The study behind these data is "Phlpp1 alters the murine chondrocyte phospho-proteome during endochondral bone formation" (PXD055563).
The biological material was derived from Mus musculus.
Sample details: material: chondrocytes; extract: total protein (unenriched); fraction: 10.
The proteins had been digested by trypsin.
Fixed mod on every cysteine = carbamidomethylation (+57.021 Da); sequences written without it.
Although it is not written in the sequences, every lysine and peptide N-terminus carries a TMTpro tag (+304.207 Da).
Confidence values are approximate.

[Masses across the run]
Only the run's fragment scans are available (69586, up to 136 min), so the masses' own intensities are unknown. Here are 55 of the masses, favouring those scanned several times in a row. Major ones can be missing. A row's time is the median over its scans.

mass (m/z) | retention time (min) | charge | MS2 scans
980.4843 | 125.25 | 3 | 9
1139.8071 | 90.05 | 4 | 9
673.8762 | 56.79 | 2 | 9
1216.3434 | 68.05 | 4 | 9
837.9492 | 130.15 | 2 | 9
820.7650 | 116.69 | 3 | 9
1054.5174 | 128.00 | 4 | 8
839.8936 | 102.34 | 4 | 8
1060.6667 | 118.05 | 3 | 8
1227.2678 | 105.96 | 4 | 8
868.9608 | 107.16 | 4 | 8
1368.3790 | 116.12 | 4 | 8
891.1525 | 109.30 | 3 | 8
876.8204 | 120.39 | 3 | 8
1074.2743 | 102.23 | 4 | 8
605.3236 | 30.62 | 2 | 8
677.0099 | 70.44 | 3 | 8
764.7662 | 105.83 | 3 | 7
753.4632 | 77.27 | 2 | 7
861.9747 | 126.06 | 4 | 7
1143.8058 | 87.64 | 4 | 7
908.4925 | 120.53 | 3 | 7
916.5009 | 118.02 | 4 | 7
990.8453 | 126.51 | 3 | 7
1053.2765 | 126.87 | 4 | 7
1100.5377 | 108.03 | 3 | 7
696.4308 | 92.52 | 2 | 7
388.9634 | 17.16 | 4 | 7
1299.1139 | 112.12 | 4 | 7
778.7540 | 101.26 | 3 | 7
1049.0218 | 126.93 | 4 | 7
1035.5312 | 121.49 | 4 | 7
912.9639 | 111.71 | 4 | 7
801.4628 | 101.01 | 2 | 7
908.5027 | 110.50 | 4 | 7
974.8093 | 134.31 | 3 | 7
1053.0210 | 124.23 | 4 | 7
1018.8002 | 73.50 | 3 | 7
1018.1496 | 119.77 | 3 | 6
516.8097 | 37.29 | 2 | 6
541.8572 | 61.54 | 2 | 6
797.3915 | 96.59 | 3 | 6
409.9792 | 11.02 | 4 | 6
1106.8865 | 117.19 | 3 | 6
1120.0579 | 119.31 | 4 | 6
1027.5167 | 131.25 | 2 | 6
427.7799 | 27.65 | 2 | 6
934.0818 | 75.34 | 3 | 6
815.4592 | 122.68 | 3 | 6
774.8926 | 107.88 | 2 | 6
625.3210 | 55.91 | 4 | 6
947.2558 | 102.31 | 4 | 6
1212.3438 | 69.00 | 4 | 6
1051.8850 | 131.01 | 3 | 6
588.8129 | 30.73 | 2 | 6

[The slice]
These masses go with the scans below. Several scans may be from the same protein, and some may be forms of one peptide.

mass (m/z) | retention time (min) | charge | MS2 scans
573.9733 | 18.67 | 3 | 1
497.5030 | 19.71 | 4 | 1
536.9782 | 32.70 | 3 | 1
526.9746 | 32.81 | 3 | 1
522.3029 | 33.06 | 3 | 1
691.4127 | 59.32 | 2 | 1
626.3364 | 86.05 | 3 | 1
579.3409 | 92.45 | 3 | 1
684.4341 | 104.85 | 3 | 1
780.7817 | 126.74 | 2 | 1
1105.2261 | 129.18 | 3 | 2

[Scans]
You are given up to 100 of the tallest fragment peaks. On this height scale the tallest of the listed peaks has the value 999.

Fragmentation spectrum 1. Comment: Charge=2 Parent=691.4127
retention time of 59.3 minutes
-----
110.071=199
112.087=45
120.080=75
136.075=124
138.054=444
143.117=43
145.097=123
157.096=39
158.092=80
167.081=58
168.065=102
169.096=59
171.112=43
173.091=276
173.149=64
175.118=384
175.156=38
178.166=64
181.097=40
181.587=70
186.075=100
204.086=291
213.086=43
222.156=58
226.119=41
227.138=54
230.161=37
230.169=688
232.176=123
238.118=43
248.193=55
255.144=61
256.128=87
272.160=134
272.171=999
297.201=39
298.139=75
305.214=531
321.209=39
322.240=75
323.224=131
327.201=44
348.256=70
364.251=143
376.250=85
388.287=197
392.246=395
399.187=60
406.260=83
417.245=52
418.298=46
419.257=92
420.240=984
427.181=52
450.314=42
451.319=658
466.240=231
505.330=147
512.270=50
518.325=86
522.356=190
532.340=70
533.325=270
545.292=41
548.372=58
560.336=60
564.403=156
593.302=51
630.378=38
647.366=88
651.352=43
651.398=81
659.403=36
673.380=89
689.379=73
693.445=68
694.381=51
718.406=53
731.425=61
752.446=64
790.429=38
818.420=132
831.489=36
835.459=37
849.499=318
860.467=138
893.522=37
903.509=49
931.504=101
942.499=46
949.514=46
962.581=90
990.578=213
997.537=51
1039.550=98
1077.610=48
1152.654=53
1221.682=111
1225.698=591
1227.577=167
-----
Putative peptide: DLPTEAK [firm]
Protein: Vacuolar protein sorting-associated protein 33A (Vps33a, Q9D2N9)
Fragment ions: 305.214 is whole tag, 392.246 is a1, 399.187 is int. PTEA, 420.240 is b1, 451.319 is y1, 505.330 is a2, 522.356 is y2, 533.325 is b2, 630.378 is b3, 651.398 is y3, 731.425 is b4, 752.446 is y4, 831.489 is y5-H2O, 849.499 is y5, 860.467 is b5, 903.509 is a6, 931.504 is b6, 962.581 is y6

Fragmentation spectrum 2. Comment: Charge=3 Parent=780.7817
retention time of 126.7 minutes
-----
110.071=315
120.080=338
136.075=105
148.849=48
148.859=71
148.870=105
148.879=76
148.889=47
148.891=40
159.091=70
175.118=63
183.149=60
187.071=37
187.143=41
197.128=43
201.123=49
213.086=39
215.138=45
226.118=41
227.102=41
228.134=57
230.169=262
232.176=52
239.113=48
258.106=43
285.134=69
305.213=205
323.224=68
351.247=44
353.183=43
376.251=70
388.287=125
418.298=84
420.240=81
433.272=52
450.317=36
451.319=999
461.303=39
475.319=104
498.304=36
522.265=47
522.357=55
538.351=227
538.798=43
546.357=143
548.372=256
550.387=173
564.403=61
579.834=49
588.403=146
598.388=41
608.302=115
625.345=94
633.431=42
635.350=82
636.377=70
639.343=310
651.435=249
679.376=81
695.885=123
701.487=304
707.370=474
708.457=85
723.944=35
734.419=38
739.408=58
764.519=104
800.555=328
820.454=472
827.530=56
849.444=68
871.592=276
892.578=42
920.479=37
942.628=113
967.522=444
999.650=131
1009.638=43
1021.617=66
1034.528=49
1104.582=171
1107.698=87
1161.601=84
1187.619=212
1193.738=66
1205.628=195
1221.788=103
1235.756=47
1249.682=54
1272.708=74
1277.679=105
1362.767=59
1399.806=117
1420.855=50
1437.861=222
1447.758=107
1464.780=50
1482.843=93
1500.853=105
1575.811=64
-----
Putative peptide: DMGVIFHTIEQLTVK selected as M+1 [firm]
Protein: Rho guanine nucleotide exchange factor 11 (Arhgef11, Q68FM7)
Fragment ions: 110.071 is imm(H), 120.080 is imm(F), 305.213 is whole tag, 420.240 is b1, 451.319 is y1, 550.387 is y2, 608.302 is b3, 651.435 is y3, 679.376 is a4, 707.370 is b4, 764.519 is y4, 820.454 is b5, 892.578 is y5, 967.522 is b6, 1021.617 is y6, 1104.582 is b7, 1187.619 is b8-H2O, 1205.628 is b8, 1235.756 is y8, 1447.758 is b10, 1575.811 is b11

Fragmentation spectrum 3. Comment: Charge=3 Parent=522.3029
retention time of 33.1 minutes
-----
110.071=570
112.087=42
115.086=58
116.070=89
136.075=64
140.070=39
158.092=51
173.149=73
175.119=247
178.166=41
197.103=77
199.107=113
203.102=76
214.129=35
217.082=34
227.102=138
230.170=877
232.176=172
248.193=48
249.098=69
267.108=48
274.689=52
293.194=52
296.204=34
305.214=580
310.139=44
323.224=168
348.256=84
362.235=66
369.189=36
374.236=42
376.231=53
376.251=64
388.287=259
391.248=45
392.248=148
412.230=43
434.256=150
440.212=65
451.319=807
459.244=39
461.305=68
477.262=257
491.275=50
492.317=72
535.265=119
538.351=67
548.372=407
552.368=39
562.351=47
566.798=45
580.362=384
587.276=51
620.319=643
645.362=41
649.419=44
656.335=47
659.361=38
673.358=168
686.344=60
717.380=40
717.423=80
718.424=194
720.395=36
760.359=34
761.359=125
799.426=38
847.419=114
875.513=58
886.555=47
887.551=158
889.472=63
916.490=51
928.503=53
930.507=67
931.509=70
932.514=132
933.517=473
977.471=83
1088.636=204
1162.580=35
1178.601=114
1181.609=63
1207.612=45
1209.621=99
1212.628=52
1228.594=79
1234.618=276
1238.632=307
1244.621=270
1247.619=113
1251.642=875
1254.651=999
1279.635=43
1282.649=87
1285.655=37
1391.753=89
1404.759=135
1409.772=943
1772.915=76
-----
Putative peptide: GDGRPETPK [good]
Protein: Nipped-B-like protein (Nipbl, Q6KCD5)
Fragment ions: 112.087 is imm(R-NH3), 274.689 is y2++, 305.214 is whole tag, 362.235 is b1, 451.319 is y1, 477.262 is b2, 548.372 is y2, 649.419 is y3, 673.358 is b4-NH3, 875.513 is y5, 1088.636 is y7

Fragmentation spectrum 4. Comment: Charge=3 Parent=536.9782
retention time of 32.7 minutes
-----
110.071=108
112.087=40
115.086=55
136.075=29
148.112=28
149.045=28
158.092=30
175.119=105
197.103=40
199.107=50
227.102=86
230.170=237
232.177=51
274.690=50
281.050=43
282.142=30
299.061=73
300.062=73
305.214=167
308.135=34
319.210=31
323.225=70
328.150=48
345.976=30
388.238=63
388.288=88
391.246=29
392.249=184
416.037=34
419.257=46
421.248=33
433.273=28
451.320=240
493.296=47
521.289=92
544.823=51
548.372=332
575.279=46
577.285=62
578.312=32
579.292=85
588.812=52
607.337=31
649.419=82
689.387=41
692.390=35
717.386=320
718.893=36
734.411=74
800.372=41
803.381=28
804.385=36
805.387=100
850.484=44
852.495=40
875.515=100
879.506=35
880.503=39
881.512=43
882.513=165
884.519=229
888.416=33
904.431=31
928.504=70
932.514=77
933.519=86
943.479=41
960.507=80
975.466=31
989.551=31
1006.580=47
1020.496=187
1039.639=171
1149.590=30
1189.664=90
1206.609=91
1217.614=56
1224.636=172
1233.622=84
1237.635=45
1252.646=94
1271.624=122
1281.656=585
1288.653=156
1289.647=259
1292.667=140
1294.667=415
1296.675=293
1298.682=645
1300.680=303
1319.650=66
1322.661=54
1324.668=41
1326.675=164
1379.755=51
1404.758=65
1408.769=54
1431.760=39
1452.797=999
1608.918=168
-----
Putative peptide: SEGRPETPK [firm]
Protein: Nipped-B-like protein (Nipbl, Q6KCD5)
Fragment ions: 112.087 is imm(R-NH3), 274.690 is y2++, 305.214 is whole tag, 392.249 is b1, 451.320 is y1, 493.296 is a2, 521.289 is b2, 544.823 is y7++, 548.372 is y2, 578.312 is b3, 649.419 is y3, 717.386 is b4-NH3, 734.411 is b4, 875.515 is y5, 932.514 is a6, 933.519 is a6 13C, 943.479 is b6-NH3, 960.507 is b6, 1608.918 is parent

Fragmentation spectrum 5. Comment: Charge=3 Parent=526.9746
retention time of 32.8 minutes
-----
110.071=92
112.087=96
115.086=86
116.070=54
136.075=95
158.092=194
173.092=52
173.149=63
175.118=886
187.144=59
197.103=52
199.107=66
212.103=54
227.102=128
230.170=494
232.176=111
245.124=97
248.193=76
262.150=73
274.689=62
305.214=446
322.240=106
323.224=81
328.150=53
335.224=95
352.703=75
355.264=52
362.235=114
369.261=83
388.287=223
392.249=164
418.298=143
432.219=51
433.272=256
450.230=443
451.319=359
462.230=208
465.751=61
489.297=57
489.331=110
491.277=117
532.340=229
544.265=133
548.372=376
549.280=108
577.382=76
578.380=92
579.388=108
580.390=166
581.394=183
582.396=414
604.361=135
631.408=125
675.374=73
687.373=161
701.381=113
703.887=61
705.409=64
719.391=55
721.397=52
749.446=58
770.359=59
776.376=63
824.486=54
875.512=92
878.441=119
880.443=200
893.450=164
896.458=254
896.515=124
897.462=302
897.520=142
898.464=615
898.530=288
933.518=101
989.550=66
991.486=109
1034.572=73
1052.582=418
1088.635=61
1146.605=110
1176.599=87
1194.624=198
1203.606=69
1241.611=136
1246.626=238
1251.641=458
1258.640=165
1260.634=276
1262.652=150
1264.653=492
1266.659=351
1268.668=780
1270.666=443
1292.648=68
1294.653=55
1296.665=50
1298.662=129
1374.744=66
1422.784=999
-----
Putative peptide: GEGRPETPK [good]
Protein: Nipped-B-like protein (Nipbl, Q6KCD5)
Fragment ions: 112.087 is imm(R-NH3), 274.689 is y2++, 305.214 is whole tag, 352.703 is b4++, 362.235 is b1, 451.319 is y1, 465.751 is b6++, 491.277 is b2, 548.372 is y2, 631.408 is y3-H2O, 687.373 is b4-NH3, 875.512 is y5, 1088.635 is y7

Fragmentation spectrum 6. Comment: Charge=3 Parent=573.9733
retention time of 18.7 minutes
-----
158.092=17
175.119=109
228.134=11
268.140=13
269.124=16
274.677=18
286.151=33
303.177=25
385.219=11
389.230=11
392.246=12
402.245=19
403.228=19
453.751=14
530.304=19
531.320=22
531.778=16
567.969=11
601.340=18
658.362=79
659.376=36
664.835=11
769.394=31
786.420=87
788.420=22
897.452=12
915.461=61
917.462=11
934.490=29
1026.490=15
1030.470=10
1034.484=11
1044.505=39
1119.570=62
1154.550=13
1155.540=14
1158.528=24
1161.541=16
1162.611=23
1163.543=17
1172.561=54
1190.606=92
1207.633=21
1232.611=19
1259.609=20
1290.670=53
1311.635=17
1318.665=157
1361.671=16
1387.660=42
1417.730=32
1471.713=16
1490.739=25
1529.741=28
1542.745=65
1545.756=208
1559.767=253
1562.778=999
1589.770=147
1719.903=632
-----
Putative peptide: SRQEEQGAQVQR [firm]
Protein: Calcium-binding and coiled-coil domain-containing protein 1 (Calcoco1, Q8CGU1)
Fragment ions: 158.092 is y1-NH3, 175.119 is y1, 274.677 is b2++, 286.151 is y2-NH3, 303.177 is y2, 385.219 is y3-NH3, 392.246 is b1, 402.245 is y3, 403.228 is b4++, 530.304 is y4, 531.320 is b2-NH3, 531.778 is b6++, 567.969 is parent-H2O+++, 601.340 is y5, 658.362 is y6, 659.376 is b3-NH3, 664.835 is y11++, 769.394 is y7-NH3, 786.420 is y7, 788.420 is b4-NH3, 897.452 is y8-H2O, 915.461 is y8, 917.462 is b5-NH3, 934.490 is b5, 1026.490 is y9-H2O, 1044.505 is y9, 1119.570 is b7, 1154.550 is y10-H2O, 1155.540 is y10-NH3, 1162.611 is a8, 1172.561 is y10, 1190.606 is b8, 1290.670 is a9, 1311.635 is y11-NH3, 1318.665 is b9, 1417.730 is b10, 1719.903 is parent

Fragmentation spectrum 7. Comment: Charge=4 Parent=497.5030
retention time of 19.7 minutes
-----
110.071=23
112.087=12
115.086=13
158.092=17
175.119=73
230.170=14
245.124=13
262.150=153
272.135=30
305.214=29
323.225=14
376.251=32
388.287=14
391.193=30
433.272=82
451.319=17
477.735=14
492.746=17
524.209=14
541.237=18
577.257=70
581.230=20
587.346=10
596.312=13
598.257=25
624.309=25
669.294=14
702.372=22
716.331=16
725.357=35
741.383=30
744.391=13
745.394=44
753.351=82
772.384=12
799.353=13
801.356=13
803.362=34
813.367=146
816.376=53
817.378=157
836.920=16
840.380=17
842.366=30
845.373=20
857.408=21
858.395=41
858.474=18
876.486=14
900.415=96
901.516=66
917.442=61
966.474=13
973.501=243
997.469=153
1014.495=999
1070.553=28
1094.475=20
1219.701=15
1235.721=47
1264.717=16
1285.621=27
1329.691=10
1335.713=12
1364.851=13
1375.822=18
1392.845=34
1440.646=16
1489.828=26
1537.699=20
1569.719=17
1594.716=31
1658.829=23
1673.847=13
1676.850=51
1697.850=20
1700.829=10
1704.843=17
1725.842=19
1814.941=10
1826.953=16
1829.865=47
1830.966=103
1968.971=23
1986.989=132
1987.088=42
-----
Putative peptide: AGPGDRDPPSRGEESR [firm]
Protein: RNA-binding protein FXR2 (Fxr2, Q9WVR4)
Fragment ions: 112.087 is imm(R-NH3), 158.092 is y1-NH3, 175.119 is y1, 245.124 is y6+++, 262.150 is y2, 272.135 is int. DR, 305.214 is whole tag, 376.251 is b1, 391.193 is y3, 433.272 is b2, 541.237 is int. PGDRD, 577.257 is y5, 587.346 is b4, 624.309 is int. PPSRGE, 702.372 is b5, 716.331 is y6-NH3, 803.362 is y7-NH3, 858.474 is b6, 900.415 is y8-NH3, 917.442 is y8, 973.501 is b7, 997.469 is y9-NH3, 1014.495 is y9, 1070.553 is b8, 1285.621 is y11, 1440.646 is y13-NH3, 1537.699 is y14-NH3, 1594.716 is y15-NH3, 1697.850 is a14, 1725.842 is b14, 1986.989 is parent

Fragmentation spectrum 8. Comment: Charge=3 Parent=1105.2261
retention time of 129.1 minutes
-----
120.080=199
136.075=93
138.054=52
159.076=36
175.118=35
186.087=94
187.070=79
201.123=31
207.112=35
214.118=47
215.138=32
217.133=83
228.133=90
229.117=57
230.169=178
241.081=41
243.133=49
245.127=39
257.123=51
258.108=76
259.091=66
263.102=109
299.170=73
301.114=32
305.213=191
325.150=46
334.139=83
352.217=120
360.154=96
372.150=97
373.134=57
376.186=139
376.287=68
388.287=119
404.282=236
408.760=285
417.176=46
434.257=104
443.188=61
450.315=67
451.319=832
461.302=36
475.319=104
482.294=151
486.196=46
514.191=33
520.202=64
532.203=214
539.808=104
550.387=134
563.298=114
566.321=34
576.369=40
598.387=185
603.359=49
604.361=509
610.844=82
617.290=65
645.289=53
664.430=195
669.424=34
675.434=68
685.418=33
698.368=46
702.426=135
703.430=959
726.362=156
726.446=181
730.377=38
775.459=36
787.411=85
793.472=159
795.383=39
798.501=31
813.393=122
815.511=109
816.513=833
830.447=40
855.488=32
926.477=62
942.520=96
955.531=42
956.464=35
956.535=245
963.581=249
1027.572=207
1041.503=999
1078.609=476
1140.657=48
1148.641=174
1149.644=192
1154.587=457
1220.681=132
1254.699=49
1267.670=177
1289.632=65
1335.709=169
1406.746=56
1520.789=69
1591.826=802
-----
Putative peptide: EEYSLDLIPFDGDLLSMESEGAFK [firm]
Protein: Vacuolar protein sorting-associated protein 33A (Vps33a, Q9D2N9)
Fragment ions: 120.080 is imm(F), 136.075 is imm(Y), 258.108 is int. EGA, 305.213 is whole tag, 360.154 is int. PFD, 417.176 is int. PFDG, 434.257 is b1, 451.319 is y1, 532.203 is int. PFDGD, 563.298 is b2, 598.387 is y2, 645.289 is int. PFDGDL, 669.424 is y3, 698.368 is a3, 726.362 is b3, 726.446 is y4, 795.383 is b4-H2O, 813.393 is b4, 855.488 is y5, 926.477 is b5, 942.520 is y6, 1041.503 is b6, 1154.587 is b7, 1267.670 is b8, 1289.632 is y9
Likely interfering peptide: VAEVLFDAADANAIEEVNLAYENVK, charge 3, m/z 1105.93; its peaks: 475.319 is b2, 550.387 is y2, 604.361 is b3, 664.430 is y3, 703.430 is b4, 793.472 is y4, 816.513 is b5, 956.535 is y5, 963.581 is b6, 1027.572 is y6, 1078.609 is b7, 1140.657 is y7, 1149.644 is b8, 1220.681 is b9, 1254.699 is y8, 1335.709 is b10, 1406.746 is b11, 1520.789 is b12, 1591.826 is b13

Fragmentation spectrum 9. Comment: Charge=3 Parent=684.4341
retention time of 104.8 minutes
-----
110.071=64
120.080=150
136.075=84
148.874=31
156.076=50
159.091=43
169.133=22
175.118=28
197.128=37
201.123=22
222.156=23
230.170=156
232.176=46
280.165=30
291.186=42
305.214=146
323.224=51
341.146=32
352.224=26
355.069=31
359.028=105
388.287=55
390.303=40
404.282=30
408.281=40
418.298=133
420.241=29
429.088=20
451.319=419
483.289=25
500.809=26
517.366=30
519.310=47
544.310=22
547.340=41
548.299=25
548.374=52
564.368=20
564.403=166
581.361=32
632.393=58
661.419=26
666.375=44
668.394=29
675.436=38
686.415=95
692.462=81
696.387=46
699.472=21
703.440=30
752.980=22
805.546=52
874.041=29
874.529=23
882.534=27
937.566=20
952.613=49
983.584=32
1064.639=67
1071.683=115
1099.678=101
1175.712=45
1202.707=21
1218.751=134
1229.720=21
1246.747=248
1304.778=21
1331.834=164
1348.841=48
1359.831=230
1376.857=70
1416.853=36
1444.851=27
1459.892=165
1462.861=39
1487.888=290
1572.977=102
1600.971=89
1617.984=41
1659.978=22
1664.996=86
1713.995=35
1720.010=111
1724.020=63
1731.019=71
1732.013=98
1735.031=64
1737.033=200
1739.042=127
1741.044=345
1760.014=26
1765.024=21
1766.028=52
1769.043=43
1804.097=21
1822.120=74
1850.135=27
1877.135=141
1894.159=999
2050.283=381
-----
Putative peptide: IERPVTVFLQLK [firm]
Protein: Nuclear factor NF-kappa-B p100 subunit (Nfkb2, Q9WTK5)
Fragment ions: 120.080 is imm(F), 305.214 is whole tag, 352.224 is b3++, 390.303 is a1, 418.298 is b1, 451.319 is y1, 500.809 is b6++, 544.310 is int. PVTVF, 547.340 is b2, 564.403 is y2, 686.415 is b3-NH3, 692.462 is y3, 703.440 is b3, 752.980 is y10++, 805.546 is y4, 882.534 is b5-NH3, 952.613 is y5, 983.584 is b6-NH3, 1071.683 is a7, 1099.678 is b7, 1218.751 is a8, 1229.720 is b8-NH3, 1246.747 is b8, 1331.834 is y9-NH3, 1348.841 is y9, 1359.831 is b9, 1459.892 is a10, 1487.888 is b10, 1572.977 is a11, 1600.971 is b11

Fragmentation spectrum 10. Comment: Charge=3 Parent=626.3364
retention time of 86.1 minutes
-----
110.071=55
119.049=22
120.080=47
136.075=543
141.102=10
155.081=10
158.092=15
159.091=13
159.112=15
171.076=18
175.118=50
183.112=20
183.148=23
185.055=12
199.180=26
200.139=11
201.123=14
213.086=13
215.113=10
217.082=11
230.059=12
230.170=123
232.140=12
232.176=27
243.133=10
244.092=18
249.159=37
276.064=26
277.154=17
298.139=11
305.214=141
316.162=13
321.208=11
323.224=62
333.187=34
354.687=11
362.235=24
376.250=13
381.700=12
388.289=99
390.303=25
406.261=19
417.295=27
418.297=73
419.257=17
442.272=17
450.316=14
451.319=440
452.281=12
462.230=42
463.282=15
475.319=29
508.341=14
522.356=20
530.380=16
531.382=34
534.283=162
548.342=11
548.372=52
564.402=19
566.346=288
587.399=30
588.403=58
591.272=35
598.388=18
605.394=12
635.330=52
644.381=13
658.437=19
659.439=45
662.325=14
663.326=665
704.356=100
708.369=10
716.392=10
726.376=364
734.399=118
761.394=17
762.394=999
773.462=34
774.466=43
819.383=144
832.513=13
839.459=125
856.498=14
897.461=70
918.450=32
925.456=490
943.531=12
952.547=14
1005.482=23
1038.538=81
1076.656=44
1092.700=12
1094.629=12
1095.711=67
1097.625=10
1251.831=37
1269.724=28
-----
Putative peptide: GGDEVYLLCDK [firm]
Protein: Nuclear factor NF-kappa-B p100 subunit (Nfkb2, Q9WTK5)
Fragment ions: 136.075 is imm(Y), 249.159 is int. YL-CO, 276.064 is int. CD, 277.154 is int. YL, 305.214 is whole tag, 354.687 is y3-H2O++, 362.235 is b1, 419.257 is b2, 451.319 is y1, 534.283 is b3, 566.346 is y2, 635.330 is a4, 663.326 is b4, 708.369 is y3-H2O, 726.376 is y3, 734.399 is a5, 762.394 is b5, 839.459 is y4, 897.461 is a6, 925.456 is b6, 952.547 is y5, 1038.538 is b7
Likely interfering peptide: ILGADTSVDLEETGR, charge 3, m/z 627.34; its peaks: 175.118 is y1, 232.140 is y2, 333.187 is y3, 462.230 is y4, 531.382 is b2, 588.403 is b3, 591.272 is y5, 659.439 is b4, 704.356 is y6, 774.466 is b5, 819.383 is y7, 918.450 is y8, 1005.482 is y9

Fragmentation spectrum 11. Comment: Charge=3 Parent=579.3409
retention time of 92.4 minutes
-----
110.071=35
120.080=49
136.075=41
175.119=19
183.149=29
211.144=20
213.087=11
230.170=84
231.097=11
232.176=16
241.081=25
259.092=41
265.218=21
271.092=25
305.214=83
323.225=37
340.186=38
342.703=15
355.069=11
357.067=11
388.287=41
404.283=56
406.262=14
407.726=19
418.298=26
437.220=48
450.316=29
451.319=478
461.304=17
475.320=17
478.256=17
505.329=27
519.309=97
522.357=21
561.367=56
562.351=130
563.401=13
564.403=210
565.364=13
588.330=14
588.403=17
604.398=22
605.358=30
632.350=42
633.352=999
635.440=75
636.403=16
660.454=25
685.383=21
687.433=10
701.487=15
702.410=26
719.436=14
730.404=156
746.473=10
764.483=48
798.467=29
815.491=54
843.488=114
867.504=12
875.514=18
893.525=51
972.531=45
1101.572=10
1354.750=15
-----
Putative peptide: VDNPLEEAIK [firm]
Protein: N-alpha-acetyltransferase 16, NatA auxiliary subunit (Naa16, Q9DBB4)
Fragment ions: 183.149 is int. PL-CO, 211.144 is int. PL, 231.097 is int. EE-CO, 241.081 is int. EE-H2O, 259.092 is int. EE, 305.214 is whole tag, 340.186 is int. PLE, 404.283 is b1, 451.319 is y1, 519.309 is b2, 564.403 is y2, 605.358 is a3, 633.352 is b3, 635.440 is y3, 702.410 is a4, 730.404 is b4, 746.473 is y4-H2O, 764.483 is y4, 815.491 is a5, 843.488 is b5, 875.514 is y5-H2O, 893.525 is y5, 972.531 is b6, 1101.572 is b7

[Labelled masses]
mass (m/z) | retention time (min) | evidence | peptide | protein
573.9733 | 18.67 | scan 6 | SRQEEQGAQVQR | Calcoco1
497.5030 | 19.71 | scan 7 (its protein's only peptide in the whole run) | AGPGDRDPPSRGEESR | Fxr2 (rests on one peptide)
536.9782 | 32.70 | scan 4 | SEGRPETPK | Nipbl
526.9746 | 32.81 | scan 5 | GEGRPETPK | Nipbl
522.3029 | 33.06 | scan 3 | GDGRPETPK | Nipbl
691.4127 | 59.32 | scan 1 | DLPTEAK | Vps33a
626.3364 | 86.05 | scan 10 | GGDEVYLLCDK | Nfkb2
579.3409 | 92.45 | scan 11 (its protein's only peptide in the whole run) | VDNPLEEAIK | Naa16 (rests on one peptide)
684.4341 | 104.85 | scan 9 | IERPVTVFLQLK | Nfkb2
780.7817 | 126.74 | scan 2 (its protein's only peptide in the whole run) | DMGVIFHTIEQLTVK selected as M+1 | Arhgef11 (rests on one peptide)
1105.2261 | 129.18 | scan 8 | EEYSLDLIPFDGDLLSMESEGAFK | Vps33a

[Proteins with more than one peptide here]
- Scans 1 and 8: 2 peptides of Vacuolar protein sorting-associated protein 33A (Vps33a, Q9D2N9). These scans cover residues 138-161 and 281-287 of its 598 residues.
- Scans 3, 4 and 5: 3 peptides of Nipped-B-like protein (Nipbl, Q6KCD5). These scans cover residues 718-726, 729-737 and 751-759 of its 2798 residues.
- Scans 9 and 10: 2 peptides of Nuclear factor NF-kappa-B p100 subunit (Nfkb2, Q9WTK5). These scans cover residues 242-252 and 299-310 of its 899 residues.